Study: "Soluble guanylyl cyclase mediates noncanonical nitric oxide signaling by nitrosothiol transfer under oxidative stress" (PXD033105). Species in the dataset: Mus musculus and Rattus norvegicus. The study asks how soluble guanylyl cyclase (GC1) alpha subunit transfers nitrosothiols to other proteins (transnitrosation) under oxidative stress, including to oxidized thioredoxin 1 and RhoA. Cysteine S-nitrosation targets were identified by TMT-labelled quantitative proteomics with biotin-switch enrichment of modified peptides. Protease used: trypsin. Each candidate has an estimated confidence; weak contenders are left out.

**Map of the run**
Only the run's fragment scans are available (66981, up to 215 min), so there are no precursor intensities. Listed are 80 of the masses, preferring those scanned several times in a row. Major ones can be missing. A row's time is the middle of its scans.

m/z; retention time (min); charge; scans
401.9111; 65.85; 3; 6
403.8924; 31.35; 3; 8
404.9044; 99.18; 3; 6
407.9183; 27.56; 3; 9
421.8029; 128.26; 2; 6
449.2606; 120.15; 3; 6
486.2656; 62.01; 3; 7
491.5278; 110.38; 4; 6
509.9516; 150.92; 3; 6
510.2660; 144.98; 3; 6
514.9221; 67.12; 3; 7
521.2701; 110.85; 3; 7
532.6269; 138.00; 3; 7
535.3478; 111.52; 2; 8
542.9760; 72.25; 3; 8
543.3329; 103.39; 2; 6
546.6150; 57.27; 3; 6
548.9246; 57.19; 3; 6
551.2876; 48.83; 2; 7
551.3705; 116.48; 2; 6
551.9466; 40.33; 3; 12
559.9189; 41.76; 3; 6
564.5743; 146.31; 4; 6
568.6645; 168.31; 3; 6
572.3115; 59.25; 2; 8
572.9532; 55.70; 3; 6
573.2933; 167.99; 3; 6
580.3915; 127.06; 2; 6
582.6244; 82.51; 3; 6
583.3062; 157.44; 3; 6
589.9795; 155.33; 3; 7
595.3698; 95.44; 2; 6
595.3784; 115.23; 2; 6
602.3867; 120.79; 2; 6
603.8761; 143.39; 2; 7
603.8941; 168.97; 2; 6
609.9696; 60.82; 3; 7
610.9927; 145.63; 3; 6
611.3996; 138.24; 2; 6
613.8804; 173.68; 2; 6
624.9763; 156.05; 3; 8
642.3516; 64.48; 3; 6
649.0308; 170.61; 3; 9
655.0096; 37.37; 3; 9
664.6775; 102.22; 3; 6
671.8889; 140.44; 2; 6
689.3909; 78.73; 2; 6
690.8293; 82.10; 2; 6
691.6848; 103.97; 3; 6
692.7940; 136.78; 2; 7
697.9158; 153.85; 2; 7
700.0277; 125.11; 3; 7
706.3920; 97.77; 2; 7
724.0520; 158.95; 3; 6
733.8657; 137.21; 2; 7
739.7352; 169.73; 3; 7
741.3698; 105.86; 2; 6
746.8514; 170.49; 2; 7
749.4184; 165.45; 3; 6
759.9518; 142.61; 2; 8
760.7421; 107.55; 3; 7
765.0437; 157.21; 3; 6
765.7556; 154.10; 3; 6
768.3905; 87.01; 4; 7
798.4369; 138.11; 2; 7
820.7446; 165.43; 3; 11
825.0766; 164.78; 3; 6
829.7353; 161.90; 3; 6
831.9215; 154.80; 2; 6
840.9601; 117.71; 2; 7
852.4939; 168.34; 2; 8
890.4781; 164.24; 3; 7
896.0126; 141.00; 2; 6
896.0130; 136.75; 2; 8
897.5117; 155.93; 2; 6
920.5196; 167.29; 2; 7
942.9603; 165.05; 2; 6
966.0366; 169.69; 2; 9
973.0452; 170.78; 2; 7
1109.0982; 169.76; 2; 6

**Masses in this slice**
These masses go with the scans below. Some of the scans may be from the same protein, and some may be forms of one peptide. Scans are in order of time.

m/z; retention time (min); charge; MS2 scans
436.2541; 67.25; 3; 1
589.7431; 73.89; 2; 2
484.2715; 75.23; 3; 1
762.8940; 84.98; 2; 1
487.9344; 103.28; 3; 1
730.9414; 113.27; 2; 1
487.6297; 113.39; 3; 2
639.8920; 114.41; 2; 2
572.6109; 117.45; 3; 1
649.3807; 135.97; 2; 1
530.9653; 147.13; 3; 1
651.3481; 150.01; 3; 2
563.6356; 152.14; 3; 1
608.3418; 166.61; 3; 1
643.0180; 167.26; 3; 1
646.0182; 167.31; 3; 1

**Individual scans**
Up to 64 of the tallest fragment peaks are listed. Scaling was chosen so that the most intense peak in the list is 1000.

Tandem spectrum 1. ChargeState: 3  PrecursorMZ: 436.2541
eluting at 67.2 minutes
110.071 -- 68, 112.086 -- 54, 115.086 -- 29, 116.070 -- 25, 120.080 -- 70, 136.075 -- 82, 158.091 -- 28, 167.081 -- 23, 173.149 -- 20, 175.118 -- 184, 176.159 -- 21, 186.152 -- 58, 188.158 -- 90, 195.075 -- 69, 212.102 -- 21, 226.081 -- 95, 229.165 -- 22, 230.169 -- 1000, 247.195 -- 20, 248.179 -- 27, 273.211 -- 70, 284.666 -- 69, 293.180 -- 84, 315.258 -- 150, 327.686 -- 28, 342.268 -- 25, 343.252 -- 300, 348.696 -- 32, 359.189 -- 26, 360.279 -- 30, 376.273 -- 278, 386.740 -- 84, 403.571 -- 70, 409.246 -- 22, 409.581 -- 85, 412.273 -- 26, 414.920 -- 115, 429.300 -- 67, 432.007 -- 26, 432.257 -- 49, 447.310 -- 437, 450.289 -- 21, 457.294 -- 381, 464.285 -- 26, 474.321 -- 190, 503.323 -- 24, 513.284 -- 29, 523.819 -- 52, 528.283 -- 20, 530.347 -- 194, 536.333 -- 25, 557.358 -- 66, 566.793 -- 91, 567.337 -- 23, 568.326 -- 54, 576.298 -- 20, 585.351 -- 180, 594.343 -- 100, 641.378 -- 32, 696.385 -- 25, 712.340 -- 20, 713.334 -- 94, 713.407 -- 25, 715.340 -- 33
Labelled peaks: 376.273 [y1 +K[TMT6plex]], 447.310 [y2 +A], 594.343 [y3 +M[Oxidation]], 343.252 [b1 +[TMT6plex]-L], 457.294 [b2 +N], 585.351 [b3 +Q], 713.407 [b4 +Q], 530.347 [y3-CH4SO], 567.337 [b3-H2O], 568.326 [b3-NH3], 696.385 [b4-NH3], 315.258 [a1], 429.300 [a2], 557.358 [a3], 414.920 [parent-CH4SO+++], 230.169 [cleaved tag]
Candidate: [TMT6plex]-LNQQM[Oxidation]AK[TMT6plex]
Confidence: 99%
Source protein: Signal recognition particle subunit SRP54 (Srp54, Q6AYB5, Rattus norvegicus)

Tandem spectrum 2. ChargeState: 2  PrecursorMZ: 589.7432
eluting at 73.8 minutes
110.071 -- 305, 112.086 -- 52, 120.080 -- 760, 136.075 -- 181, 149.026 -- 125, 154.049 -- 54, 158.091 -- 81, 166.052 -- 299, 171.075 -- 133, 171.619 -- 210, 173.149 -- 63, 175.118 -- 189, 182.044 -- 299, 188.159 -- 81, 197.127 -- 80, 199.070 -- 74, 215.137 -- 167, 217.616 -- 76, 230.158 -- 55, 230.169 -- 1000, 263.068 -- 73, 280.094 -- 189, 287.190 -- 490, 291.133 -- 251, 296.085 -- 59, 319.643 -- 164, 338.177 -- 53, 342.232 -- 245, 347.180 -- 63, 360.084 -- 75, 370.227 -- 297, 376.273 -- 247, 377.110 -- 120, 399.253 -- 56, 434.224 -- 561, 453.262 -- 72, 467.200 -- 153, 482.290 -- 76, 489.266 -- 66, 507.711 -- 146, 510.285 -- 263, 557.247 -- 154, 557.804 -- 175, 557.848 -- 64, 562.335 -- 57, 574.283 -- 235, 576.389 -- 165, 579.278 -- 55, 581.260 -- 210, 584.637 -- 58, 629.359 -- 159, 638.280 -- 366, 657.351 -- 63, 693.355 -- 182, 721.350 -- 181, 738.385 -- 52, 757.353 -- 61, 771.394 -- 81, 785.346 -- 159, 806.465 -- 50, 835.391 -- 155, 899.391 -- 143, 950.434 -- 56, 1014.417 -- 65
Labelled peaks: 166.052 [y1 +M[Oxidation]], 280.094 [y2 +N], 287.190 [b1 +[TMT6plex]-G], 581.260 [b3 +MM[Dioxidation]], 638.280 [b4 +G], 785.346 [b5 +F], 899.391 [b6 +N], 263.068 [y2-NH3], 377.110 [y3-NH3], 757.353 [a5], 120.080 [imm F], 230.169 [cleaved tag]
Candidate: [TMT6plex]-GMM[Dioxidation]GFNNM[Oxidation]
Confidence: 50%
Runners-up: [TMT6plex]-GM[Dioxidation]MGFNNM[Oxidation], 40%
Too few site-determining ions to place the modification firmly.
Source protein: Signal recognition particle subunit SRP54 (Srp54, Q6AYB5, Rattus norvegicus)

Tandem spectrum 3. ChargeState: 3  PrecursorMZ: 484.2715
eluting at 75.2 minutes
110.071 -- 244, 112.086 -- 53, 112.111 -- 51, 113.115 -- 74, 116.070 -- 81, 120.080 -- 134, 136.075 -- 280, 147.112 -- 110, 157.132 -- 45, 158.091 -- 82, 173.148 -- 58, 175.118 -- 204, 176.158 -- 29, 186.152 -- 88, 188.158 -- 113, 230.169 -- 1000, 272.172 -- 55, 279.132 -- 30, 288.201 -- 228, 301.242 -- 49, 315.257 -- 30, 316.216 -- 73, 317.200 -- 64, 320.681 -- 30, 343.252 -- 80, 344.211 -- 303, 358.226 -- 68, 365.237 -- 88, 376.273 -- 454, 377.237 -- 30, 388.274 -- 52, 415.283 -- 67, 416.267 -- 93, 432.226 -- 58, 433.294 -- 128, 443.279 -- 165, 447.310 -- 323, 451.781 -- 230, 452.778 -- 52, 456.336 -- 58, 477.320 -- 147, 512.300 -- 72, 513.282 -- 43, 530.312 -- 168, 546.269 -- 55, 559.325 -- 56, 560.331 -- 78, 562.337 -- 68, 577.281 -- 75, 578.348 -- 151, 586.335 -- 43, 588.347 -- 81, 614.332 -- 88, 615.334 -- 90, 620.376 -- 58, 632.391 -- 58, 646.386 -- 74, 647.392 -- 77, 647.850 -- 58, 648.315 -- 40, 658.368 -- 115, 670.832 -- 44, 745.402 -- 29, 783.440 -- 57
Labelled peaks: 376.273 [y1 +K[TMT6plex]], 447.310 [y2 +A], 578.348 [y3 +M], 344.211 [b1 +[TMT6plex]-N], 443.279 [b2 +V], 530.312 [b3 +S], 658.368 [b4 +Q], 745.402 [b5 +S], 512.300 [b3-H2O], 513.282 [b3-NH3], 316.216 [a1], 415.283 [a2], 230.169 [cleaved tag]
Candidate: [TMT6plex]-NVSQSQMAK[TMT6plex]
Confidence: 99%
Source protein: Signal recognition particle subunit SRP54 (Srp54, Q6AYB5, Rattus norvegicus)

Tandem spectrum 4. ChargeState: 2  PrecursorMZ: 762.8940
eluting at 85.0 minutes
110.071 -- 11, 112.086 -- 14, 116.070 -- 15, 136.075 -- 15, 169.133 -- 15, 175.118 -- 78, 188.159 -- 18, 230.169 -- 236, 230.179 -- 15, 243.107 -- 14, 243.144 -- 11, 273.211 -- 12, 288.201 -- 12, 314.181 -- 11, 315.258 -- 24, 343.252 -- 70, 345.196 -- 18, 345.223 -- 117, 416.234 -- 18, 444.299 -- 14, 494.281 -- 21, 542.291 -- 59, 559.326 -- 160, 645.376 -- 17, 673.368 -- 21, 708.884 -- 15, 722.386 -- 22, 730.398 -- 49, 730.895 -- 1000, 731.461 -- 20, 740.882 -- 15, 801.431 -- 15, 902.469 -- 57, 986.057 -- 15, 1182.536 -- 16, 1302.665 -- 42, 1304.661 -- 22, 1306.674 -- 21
Labelled peaks: 175.118 [y1 +R], 288.201 [y2 +I], 1182.536 [y10], 343.252 [b1 +[TMT6plex]-L], 444.299 [b2 +T], 559.326 [b3 +D], 673.368 [b4 +N], 801.431 [b5 +Q], 902.469 [b6 +T], 315.258 [a1], 645.376 [a4], 730.895 [parent-CH4SO++], 112.086 [imm R-NH3], 230.169 [cleaved tag]
Candidate: [TMT6plex]-LTDNQTSTM[Oxidation]IR
Confidence: 99%
Source protein: Protein argonaute-2 (Ago2, Q9QZ81, Rattus norvegicus)

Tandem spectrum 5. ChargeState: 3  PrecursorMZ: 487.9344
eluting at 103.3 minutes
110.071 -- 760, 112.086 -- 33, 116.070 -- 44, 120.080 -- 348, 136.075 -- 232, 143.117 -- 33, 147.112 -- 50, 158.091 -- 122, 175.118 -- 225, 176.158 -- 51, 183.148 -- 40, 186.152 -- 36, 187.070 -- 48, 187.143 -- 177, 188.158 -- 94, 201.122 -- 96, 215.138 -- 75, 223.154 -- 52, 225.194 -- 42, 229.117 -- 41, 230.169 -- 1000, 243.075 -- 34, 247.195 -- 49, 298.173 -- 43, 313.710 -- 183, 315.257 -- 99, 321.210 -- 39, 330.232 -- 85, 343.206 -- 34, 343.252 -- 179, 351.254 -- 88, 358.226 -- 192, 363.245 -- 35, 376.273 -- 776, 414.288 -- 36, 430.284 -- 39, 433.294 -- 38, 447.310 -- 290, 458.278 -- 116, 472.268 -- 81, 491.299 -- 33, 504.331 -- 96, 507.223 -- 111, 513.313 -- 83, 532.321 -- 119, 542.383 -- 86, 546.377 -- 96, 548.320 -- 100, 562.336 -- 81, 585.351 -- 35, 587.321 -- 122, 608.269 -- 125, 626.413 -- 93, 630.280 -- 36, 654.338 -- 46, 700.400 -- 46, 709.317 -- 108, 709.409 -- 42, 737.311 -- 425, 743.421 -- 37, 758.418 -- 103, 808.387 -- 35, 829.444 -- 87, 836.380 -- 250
Labelled peaks: 376.273 [y1 +K[TMT6plex]], 626.413 [y3 +HL], 313.710 [y3++], 363.245 [y4++ +V], 358.226 [b1 +[TMT6plex]-Q], 507.223 [b2 +C[Methylthio]], 608.269 [b3 +T], 737.311 [b4 +E], 836.380 [b5 +V], 330.232 [a1], 709.317 [a4], 808.387 [a5], 110.071 [imm H], 230.169 [cleaved tag]
Candidate: [TMT6plex]-QC[Methylthio]TEVHLK[TMT6plex]
Confidence: 99%
Source protein: Protein argonaute-2 (Ago2, Q9QZ81, Rattus norvegicus)

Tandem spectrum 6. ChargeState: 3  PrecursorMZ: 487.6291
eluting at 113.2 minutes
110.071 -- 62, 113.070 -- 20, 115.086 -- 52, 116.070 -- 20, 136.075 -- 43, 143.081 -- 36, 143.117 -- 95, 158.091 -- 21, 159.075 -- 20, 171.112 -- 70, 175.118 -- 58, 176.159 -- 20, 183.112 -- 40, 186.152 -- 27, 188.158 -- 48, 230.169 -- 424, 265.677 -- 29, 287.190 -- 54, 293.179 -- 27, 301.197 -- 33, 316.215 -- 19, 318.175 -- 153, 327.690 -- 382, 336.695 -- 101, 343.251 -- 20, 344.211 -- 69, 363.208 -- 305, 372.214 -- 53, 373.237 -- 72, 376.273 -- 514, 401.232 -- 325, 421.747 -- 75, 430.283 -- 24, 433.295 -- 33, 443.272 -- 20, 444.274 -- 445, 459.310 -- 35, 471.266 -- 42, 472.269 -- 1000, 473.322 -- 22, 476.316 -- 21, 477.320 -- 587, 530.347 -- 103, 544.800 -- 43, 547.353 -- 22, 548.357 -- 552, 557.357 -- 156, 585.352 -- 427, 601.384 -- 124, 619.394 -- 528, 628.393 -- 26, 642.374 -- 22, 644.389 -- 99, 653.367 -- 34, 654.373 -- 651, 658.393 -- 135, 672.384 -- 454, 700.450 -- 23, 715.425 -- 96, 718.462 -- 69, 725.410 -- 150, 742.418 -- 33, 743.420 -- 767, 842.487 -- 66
Labelled peaks: 376.273 [y1 +K[TMT6plex]], 477.320 [y2 +T], 548.357 [y3 +A], 619.394 [y4 +A], 718.462 [y5 +V], 287.190 [b1 +[TMT6plex]-G], 344.211 [b2 +G], 401.232 [b3 +G], 472.269 [b4 +A], 585.352 [b5 +L], 672.384 [b6 +S], 743.420 [b7 +A], 842.487 [b8 +V], 459.310 [y2-H2O], 530.347 [y3-H2O], 265.677 [y3-H2O++], 601.384 [y4-H2O], 301.197 [y4-H2O++], 700.450 [y5-H2O], 654.373 [b6-H2O], 725.410 [b7-H2O], 316.215 [a2], 373.237 [a3], 444.274 [a4], 557.357 [a5], 644.389 [a6], 715.425 [a7], 115.086 [internal AA-CO], 143.081 [internal AA], 143.117 [internal AV-CO], 159.075 [internal SA], 171.112 [internal AV], 230.169 [cleaved tag]
Candidate: [TMT6plex]-GGGALSAVAATK[TMT6plex]
Confidence: 99%
Source protein: Signal recognition particle subunit SRP54 (Srp54, Q6AYB5, Rattus norvegicus)

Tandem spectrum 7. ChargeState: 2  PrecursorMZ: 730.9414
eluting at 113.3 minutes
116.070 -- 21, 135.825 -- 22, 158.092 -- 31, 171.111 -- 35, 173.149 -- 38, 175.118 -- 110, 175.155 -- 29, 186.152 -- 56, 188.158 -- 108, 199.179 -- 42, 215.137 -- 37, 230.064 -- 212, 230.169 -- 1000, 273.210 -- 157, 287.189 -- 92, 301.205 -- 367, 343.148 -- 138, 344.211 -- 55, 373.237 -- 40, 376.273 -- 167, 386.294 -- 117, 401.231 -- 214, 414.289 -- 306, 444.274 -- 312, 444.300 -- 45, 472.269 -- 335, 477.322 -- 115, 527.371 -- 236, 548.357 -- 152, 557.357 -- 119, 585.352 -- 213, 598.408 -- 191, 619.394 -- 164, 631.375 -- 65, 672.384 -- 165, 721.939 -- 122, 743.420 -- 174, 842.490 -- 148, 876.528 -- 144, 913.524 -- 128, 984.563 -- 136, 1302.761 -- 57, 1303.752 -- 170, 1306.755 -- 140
Same neutral mass as scan 6, in a different charge state and at about the same time. The peaks in common include that scan's b5, b6, b7, b8, y1, y2, y3 and y4.
Labelled peaks: 376.273 [y1 +K[TMT6plex]], 477.322 [y2 +T], 548.357 [y3 +A], 619.394 [y4 +A], 876.528 [y7 +SAV], 287.189 [b1 +[TMT6plex]-G], 344.211 [b2 +G], 401.231 [b3 +G], 472.269 [b4 +A], 585.352 [b5 +L], 672.384 [b6 +S], 743.420 [b7 +A], 842.490 [b8 +V], 913.524 [b9 +A], 984.563 [b10 +A], 373.237 [a3], 444.274 [a4], 557.357 [a5], 721.939 [parent-H2O++], 230.169 [cleaved tag]
Candidate: [TMT6plex]-GGGALSAVAATK[TMT6plex]
Confidence: 99%
Source protein: Signal recognition particle subunit SRP54 (Srp54, Q6AYB5, Rattus norvegicus)

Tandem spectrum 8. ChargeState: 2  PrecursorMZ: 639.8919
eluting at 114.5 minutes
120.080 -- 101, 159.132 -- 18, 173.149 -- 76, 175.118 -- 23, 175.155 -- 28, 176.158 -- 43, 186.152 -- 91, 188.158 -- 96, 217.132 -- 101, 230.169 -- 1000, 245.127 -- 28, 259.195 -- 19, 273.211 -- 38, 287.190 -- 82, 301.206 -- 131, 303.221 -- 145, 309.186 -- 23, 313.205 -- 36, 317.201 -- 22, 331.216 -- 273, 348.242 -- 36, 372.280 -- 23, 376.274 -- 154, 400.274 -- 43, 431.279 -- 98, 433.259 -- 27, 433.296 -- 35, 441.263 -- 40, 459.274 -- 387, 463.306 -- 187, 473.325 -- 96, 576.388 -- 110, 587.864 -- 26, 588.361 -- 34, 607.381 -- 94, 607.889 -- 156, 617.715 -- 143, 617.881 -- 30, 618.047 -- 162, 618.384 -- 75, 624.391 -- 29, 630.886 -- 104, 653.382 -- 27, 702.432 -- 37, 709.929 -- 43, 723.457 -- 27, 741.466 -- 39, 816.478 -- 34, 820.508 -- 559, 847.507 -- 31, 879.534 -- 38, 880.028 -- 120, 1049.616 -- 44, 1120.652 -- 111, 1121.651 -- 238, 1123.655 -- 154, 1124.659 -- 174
Labelled peaks: 376.274 [y1 +K[TMT6plex]], 463.306 [y2 +S], 576.388 [y3 +I], 723.457 [y4 +F], 820.508 [y5 +P], 331.216 [b1 +[TMT6plex]-T], 459.274 [b2 +Q], 816.478 [b5 +PFI], 441.263 [b2-H2O], 303.221 [a1], 431.279 [a2], 630.886 [parent-H2O++], 120.080 [imm F], 230.169 [cleaved tag]
Candidate: [TMT6plex]-TQPFISK[TMT6plex]
Confidence: 99%
Source protein: Signal recognition particle subunit SRP54 (Srp54, Q6AYB5, Rattus norvegicus)

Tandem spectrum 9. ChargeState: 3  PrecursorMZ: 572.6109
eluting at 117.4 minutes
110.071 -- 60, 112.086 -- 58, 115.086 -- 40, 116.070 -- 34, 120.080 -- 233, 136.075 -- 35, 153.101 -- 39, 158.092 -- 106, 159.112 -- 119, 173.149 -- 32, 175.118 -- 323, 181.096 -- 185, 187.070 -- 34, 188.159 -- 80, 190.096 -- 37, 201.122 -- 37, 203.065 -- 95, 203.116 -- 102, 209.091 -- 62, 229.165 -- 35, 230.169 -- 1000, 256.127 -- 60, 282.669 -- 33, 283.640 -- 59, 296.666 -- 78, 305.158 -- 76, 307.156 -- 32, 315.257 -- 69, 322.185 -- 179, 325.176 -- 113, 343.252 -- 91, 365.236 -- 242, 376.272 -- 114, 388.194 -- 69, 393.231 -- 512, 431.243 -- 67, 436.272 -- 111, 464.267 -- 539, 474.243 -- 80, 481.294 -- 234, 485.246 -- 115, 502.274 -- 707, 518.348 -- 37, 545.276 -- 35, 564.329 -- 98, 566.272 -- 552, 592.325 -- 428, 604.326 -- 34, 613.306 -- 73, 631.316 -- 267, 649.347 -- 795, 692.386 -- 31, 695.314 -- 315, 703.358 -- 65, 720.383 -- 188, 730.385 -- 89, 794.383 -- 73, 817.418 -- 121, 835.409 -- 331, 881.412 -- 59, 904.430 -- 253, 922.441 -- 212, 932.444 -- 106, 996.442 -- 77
Labelled peaks: 175.118 [y1 +R], 322.185 [y2 +F], 566.272 [y4 +PM[Oxidation]], 283.640 [y4++], 695.314 [y5 +E], 794.383 [y6 +V], 881.412 [y7 +S], 996.442 [y8 +D], 393.231 [b1 +[TMT6plex]-Y], 464.267 [b2 +A], 592.325 [b3 +Q], 649.347 [b4 +G], 720.383 [b5 +A], 835.409 [b6 +D], 922.441 [b7 +S], 158.092 [y1-NH3], 305.158 [y2-NH3], 502.274 [y4-CH4SO], 631.316 [y5-CH4SO], 730.385 [y6-CH4SO], 817.418 [y7-CH4SO], 932.444 [y8-CH4SO], 703.358 [b5-NH3], 904.430 [b7-H2O], 365.236 [a1], 436.272 [a2], 564.329 [a3], 692.386 [a5], 187.070 [internal AD], 203.065 [internal DS], 112.086 [imm R-NH3], 120.080 [imm F], 136.075 [imm Y], 230.169 [cleaved tag]
Candidate: [TMT6plex]-YAQGADSVEPM[Oxidation]FR
Confidence: 99%
Source protein: Protein argonaute-2 (Ago2, Q9QZ81, Rattus norvegicus) (or a close relative)

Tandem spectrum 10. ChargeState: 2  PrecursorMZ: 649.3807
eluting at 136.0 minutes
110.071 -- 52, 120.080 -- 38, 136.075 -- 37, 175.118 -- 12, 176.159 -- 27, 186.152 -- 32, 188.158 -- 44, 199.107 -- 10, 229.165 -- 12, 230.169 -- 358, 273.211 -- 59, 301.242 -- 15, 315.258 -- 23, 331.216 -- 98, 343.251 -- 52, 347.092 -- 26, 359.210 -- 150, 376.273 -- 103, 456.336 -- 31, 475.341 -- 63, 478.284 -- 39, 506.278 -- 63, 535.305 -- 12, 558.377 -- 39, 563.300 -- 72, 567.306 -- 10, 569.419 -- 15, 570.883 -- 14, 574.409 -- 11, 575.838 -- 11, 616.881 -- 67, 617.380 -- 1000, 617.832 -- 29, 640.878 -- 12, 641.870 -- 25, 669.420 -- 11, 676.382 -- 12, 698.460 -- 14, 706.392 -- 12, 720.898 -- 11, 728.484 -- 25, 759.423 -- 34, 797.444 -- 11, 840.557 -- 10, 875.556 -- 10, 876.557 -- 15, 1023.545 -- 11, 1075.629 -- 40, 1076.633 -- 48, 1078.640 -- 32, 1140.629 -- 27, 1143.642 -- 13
Labelled peaks: 376.273 [y1 +K[TMT6plex]], 475.341 [y2 +V], 359.210 [b1 +[TMT6plex]-E], 506.278 [b2 +F], 563.300 [b3 +G], 676.382 [b4 +I], 558.377 [y3-CH4SO], 728.484 [y5-CH4SO], 759.423 [b5-CH4SO], 331.216 [a1], 478.284 [a2], 535.305 [a3], 617.380 [parent-CH4SO++], 120.080 [imm F], 230.169 [cleaved tag]
Candidate: [TMT6plex]-EFGIM[Oxidation]VK[TMT6plex]
Confidence: 99%
Source protein: Protein argonaute-2 (Ago2, Q9QZ81, Rattus norvegicus)

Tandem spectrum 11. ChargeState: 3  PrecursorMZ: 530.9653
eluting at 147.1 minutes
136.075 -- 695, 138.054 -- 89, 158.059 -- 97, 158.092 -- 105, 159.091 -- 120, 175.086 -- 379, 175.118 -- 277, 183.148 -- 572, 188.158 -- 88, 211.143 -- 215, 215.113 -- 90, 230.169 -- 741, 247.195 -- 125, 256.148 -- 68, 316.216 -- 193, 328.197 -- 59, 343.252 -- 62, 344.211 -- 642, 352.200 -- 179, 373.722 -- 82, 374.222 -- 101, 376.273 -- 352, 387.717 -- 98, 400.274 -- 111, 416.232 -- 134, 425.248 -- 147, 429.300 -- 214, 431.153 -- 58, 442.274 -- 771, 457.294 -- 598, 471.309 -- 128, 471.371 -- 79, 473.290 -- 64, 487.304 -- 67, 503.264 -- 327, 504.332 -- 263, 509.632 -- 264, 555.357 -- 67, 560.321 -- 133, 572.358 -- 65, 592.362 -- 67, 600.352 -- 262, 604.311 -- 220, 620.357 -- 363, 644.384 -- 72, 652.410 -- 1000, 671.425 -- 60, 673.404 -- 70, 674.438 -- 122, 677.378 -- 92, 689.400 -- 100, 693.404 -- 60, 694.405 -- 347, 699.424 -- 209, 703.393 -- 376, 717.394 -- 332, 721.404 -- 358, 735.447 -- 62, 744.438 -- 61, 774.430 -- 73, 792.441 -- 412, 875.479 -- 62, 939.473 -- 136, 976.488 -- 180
Labelled peaks: 175.118 [y1 +R], 442.274 [y4 +PIG], 555.357 [y5 +L], 652.410 [y6 +P], 344.211 [b1 +[TMT6plex]-N], 457.294 [b2 +L], 620.357 [b3 +Y], 721.404 [b4 +T], 792.441 [b5 +A], 939.473 [b6 +M[Oxidation]], 158.092 [y1-NH3], 215.113 [y2-NH3], 328.197 [y3-NH3], 425.248 [y4-NH3], 735.447 [y7-CH4SO], 703.393 [b4-H2O], 774.430 [b5-H2O], 875.479 [b6-CH4SO], 316.216 [a1], 429.300 [a2], 592.362 [a3], 693.404 [a4], 509.632 [parent-CH4SO+++], 183.148 [internal PL-CO], 211.143 [internal PL], 136.075 [imm Y], 230.169 [cleaved tag]
Candidate: [TMT6plex]-NLYTAM[Oxidation]PLPIGR
Confidence: 99%
Source protein: Protein argonaute-2 (Ago2, Q9QZ81, Rattus norvegicus)

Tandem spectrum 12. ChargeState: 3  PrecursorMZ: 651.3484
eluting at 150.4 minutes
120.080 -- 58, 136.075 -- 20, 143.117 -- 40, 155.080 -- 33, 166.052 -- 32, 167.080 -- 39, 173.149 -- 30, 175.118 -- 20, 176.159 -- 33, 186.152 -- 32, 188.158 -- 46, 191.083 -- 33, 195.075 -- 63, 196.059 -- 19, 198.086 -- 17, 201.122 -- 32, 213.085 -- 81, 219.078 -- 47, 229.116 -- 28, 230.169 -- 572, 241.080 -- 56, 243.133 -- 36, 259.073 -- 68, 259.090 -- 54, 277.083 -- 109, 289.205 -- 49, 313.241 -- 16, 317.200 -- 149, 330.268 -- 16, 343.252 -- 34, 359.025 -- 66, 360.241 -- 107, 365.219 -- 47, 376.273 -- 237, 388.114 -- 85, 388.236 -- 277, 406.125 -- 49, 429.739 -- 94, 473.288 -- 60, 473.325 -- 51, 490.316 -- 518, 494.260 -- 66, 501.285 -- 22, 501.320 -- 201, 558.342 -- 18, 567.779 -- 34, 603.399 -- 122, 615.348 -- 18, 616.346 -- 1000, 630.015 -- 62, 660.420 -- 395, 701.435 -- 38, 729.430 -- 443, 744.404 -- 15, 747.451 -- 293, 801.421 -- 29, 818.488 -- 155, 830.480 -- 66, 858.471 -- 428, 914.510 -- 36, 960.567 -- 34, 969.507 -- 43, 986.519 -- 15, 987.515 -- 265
Labelled peaks: 376.273 [y1 +K[TMT6plex]], 490.316 [y2 +N], 603.399 [y3 +L], 660.420 [y4 +G], 747.451 [y5 +S], 818.488 [y6 +A], 317.200 [b1 +[TMT6plex]-S], 388.236 [b2 +A], 501.320 [b3 +I], 616.346 [b4 +D], 729.430 [b5 +L], 858.471 [b6 +E], 987.515 [b7 +E], 473.288 [y2-NH3], 969.507 [b7-H2O], 289.205 [a1], 360.241 [a2], 473.325 [a3], 701.435 [a5], 830.480 [a6], 630.015 [parent-CH4SO+++], 191.083 [internal M[Oxidation]A-CO], 201.122 [internal ID-CO], 219.078 [internal M[Oxidation]A], 229.116 [internal ID], 241.080 [internal EE-H2O], 243.133 [internal LE], 259.073 [internal EM[Oxidation]-H2O], 259.090 [internal EE], 277.083 [internal EM[Oxidation]], 388.114 [internal EEM[Oxidation]-H2O], 406.125 [internal EEM[Oxidation]], 230.169 [cleaved tag]
Candidate: [TMT6plex]-SAIDLEEM[Oxidation]ASGLNK[TMT6plex]
Confidence: 99%
Source protein: Signal recognition particle subunit SRP54 (Srp54, Q6AYB5, Rattus norvegicus)

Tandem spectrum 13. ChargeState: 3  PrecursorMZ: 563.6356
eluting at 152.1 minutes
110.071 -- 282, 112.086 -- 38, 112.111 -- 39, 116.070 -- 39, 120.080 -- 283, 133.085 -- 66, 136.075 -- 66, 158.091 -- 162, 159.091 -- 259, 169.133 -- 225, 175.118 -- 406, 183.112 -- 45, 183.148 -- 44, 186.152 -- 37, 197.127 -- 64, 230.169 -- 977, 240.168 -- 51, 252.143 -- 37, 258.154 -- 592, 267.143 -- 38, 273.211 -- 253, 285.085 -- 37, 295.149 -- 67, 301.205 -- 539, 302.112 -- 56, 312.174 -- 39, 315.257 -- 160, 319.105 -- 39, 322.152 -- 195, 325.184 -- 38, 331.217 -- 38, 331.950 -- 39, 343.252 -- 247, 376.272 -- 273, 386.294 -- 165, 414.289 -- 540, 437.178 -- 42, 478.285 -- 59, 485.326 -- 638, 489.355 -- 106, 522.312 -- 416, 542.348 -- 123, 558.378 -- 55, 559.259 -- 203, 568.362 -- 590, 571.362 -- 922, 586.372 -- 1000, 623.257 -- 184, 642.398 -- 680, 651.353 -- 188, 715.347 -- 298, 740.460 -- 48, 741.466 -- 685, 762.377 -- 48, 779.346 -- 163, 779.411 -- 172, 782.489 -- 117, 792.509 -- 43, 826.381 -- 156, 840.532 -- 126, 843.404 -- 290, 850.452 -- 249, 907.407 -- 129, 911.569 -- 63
Labelled peaks: 175.118 [y1 +R], 322.152 [y2 +M[Oxidation]], 437.178 [y3 +D], 623.257 [y4 +W], 779.346 [y6 +GV], 907.407 [y7 +Q], 301.205 [b1 +[TMT6plex]-A], 414.289 [b2 +I], 485.326 [b3 +A], 586.372 [b4 +T], 782.489 [b6 +PV], 158.091 [y1-NH3], 258.154 [y2-CH4SO], 559.259 [y4-CH4SO], 715.347 [y6-CH4SO], 843.404 [y7-CH4SO], 568.362 [b4-H2O], 273.211 [a1], 386.294 [a2], 558.378 [a4], 325.184 [internal PVQ], 112.086 [imm R-NH3], 159.091 [imm W], 230.169 [cleaved tag]
Candidate: [TMT6plex]-AIATPVQGVWDM[Oxidation]R
Confidence: 99%
Source protein: Protein argonaute-2 (Ago2, Q9QZ81, Rattus norvegicus)

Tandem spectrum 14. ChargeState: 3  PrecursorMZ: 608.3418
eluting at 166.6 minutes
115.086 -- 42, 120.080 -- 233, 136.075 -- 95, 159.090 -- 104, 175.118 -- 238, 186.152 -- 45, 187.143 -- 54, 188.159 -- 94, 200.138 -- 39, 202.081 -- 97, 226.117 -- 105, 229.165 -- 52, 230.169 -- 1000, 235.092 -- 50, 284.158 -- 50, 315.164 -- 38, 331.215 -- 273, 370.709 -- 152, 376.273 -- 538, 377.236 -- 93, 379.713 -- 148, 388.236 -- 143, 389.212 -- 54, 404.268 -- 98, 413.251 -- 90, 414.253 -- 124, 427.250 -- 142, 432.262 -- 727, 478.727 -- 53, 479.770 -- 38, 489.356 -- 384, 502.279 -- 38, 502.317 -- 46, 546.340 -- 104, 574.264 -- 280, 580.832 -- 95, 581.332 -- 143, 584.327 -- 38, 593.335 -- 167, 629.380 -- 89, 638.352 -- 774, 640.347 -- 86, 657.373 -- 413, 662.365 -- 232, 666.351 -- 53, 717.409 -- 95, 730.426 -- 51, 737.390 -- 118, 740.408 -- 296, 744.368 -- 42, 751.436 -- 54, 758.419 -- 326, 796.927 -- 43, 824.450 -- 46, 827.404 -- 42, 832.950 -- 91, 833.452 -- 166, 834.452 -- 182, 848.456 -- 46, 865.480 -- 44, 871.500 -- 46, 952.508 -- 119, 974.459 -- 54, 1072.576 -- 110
Labelled peaks: 376.273 [y1 +K[TMT6plex]], 489.356 [y2 +L], 638.352 [y3 +C[Methylthio]], 751.436 [y4 +L], 865.480 [y5 +N], 952.508 [y6 +S], 331.215 [b1 +[TMT6plex]-T], 432.262 [b2 +T], 657.373 [b4 +PQ], 758.419 [b5 +T], 871.500 [b6 +L], 1072.576 [b8 +SN], 848.456 [y5-NH3], 414.253 [b2-H2O], 640.347 [b4-NH3], 740.408 [b5-H2O], 404.268 [a2], 629.380 [a4], 730.426 [a5], 202.081 [internal SN], 226.117 [internal PQ], 315.164 [internal LSN], 230.169 [cleaved tag]
Candidate: [TMT6plex]-TTPQTLSNLC[Methylthio]LK[TMT6plex]
Confidence: 99%
Source protein: Protein argonaute-2 (Ago2, Q9QZ81, Rattus norvegicus)

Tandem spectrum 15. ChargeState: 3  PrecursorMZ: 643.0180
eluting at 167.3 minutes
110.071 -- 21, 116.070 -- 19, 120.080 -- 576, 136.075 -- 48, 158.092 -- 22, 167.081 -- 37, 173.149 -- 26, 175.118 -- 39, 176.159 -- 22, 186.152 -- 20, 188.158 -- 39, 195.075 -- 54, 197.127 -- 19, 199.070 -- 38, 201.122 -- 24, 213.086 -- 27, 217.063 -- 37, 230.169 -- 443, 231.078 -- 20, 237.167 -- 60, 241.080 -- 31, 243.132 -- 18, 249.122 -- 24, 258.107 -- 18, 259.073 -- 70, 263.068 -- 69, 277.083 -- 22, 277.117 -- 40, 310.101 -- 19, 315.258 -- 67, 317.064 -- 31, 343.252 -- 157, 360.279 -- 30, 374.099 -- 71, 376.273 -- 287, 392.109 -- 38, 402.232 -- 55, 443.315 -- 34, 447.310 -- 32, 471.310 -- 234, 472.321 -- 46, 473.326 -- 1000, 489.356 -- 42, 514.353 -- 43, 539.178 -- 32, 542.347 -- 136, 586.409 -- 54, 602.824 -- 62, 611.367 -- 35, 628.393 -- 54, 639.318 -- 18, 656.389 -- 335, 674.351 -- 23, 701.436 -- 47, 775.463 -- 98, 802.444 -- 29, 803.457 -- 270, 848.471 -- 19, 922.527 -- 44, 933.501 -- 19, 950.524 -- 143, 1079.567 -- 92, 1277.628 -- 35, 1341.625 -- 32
Labelled peaks: 376.273 [y1 +K[TMT6plex]], 473.326 [y2 +P], 237.167 [y2++], 586.409 [y3 +I], 701.436 [y4 +D], 848.471 [y5 +M[Oxidation]], 343.252 [b1 +[TMT6plex]-L], 471.310 [b2 +Q], 542.347 [b3 +A], 656.389 [b4 +N], 803.457 [b5 +F], 950.524 [b6 +F], 1079.567 [b7 +E], 1341.625 [b9 +M[Oxidation]D], 933.501 [b6-NH3], 1277.628 [b9-CH4SO], 315.258 [a1], 443.315 [a2], 514.353 [a3], 628.393 [a4], 775.463 [a5], 922.527 [a6], 249.122 [internal FE-CO], 259.073 [internal EM[Oxidation]-H2O], 263.068 [internal M[Oxidation]D], 277.083 [internal EM[Oxidation]], 277.117 [internal FE], 374.099 [internal EM[Oxidation]D-H2O], 392.109 [internal EM[Oxidation]D], 539.178 [internal FEM[Oxidation]D], 120.080 [imm F], 230.169 [cleaved tag]
Candidate: [TMT6plex]-LQANFFEM[Oxidation]DIPK[TMT6plex]
Confidence: 99%
Source protein: Protein argonaute-2 (Ago2, Q9QZ81, Rattus norvegicus)

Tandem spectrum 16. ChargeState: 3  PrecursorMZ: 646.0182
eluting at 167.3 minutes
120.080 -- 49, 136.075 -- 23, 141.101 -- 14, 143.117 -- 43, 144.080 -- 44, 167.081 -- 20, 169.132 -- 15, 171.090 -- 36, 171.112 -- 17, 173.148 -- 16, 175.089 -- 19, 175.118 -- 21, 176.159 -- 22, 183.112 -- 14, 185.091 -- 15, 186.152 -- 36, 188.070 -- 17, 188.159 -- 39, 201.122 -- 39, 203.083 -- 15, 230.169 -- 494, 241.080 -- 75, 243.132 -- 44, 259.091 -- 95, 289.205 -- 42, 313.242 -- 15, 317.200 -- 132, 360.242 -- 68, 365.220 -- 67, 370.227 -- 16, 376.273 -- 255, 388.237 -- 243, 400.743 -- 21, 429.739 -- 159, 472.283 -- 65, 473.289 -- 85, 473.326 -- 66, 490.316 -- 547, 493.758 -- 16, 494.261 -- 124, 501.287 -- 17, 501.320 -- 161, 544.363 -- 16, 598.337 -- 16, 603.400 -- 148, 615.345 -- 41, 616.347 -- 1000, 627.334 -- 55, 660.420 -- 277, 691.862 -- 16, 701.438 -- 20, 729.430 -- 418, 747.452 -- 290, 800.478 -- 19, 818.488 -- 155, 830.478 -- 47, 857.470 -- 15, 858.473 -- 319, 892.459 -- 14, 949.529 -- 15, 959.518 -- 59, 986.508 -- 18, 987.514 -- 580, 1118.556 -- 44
Relative to scan 12, this peptide measures about 15.99 Da lighter. Shared peaks include scan 12's b6, b7, y1, y2, y3, y4, y5 and y6.
Labelled peaks: 376.273 [y1 +K[TMT6plex]], 490.316 [y2 +N], 603.400 [y3 +L], 660.420 [y4 +G], 747.452 [y5 +S], 818.488 [y6 +A], 949.529 [y7 +M], 317.200 [b1 +[TMT6plex]-S], 388.237 [b2 +A], 501.320 [b3 +I], 616.347 [b4 +D], 729.430 [b5 +L], 858.473 [b6 +E], 987.514 [b7 +E], 1118.556 [b8 +M], 473.289 [y2-NH3], 800.478 [y6-H2O], 400.743 [y6-H2O++], 370.227 [b2-H2O], 598.337 [b4-H2O], 289.205 [a1], 360.242 [a2], 473.326 [a3], 701.438 [a5], 830.478 [a6], 959.518 [a7], 143.117 [internal GL-CO], 171.112 [internal GL], 175.089 [internal MA-CO], 203.083 [internal MA], 241.080 [internal EE-H2O], 243.132 [internal LE], 259.091 [internal EE], 230.169 [cleaved tag]
Candidate: [TMT6plex]-SAIDLEEMASGLNK[TMT6plex]
Confidence: 99%
Source protein: Signal recognition particle subunit SRP54 (Srp54, Q6AYB5, Rattus norvegicus)

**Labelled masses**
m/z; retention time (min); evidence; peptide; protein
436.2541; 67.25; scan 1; [TMT6plex]-LNQQM[Oxidation]AK[TMT6plex]; Srp54
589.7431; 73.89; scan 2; [TMT6plex]-GMM[Dioxidation]GFNNM[Oxidation] (site uncertain); Srp54
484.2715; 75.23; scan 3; [TMT6plex]-NVSQSQMAK[TMT6plex]; Srp54
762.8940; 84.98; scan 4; [TMT6plex]-LTDNQTSTM[Oxidation]IR; Ago2
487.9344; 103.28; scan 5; [TMT6plex]-QC[Methylthio]TEVHLK[TMT6plex]; Ago2
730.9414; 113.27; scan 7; [TMT6plex]-GGGALSAVAATK[TMT6plex]; Srp54
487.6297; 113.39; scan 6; [TMT6plex]-GGGALSAVAATK[TMT6plex]; Srp54
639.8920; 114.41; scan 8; [TMT6plex]-TQPFISK[TMT6plex]; Srp54
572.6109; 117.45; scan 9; [TMT6plex]-YAQGADSVEPM[Oxidation]FR; Ago2 (or a close relative)
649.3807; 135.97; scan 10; [TMT6plex]-EFGIM[Oxidation]VK[TMT6plex]; Ago2
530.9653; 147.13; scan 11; [TMT6plex]-NLYTAM[Oxidation]PLPIGR; Ago2
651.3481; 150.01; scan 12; [TMT6plex]-SAIDLEEM[Oxidation]ASGLNK[TMT6plex]; Srp54
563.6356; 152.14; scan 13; [TMT6plex]-AIATPVQGVWDM[Oxidation]R; Ago2
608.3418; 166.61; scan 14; [TMT6plex]-TTPQTLSNLC[Methylthio]LK[TMT6plex]; Ago2
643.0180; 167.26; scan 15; [TMT6plex]-LQANFFEM[Oxidation]DIPK[TMT6plex]; Ago2
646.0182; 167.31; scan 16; [TMT6plex]-SAIDLEEMASGLNK[TMT6plex]; Srp54

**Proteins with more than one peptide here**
- Scans 1, 2, 3, 6, 7, 8, 12 and 16: 6 peptides of Signal recognition particle subunit SRP54 (Srp54, Q6AYB5, Rattus norvegicus). These scans cover residues 58-71, 256-267, 287-293, 449-464 and 497-504 of its 504 residues.
- Scans 4, 5, 9, 10, 11, 13, 14 and 15: 8 peptides of Protein argonaute-2 (Ago2, Q9QZ81, Rattus norvegicus). These scans cover residues 41-52, 100-111, 357-367, 397-403, 427-439, 462-469, 495-507 and 556-567 of its 860 residues. 1 of the peptides could also come from a close relative.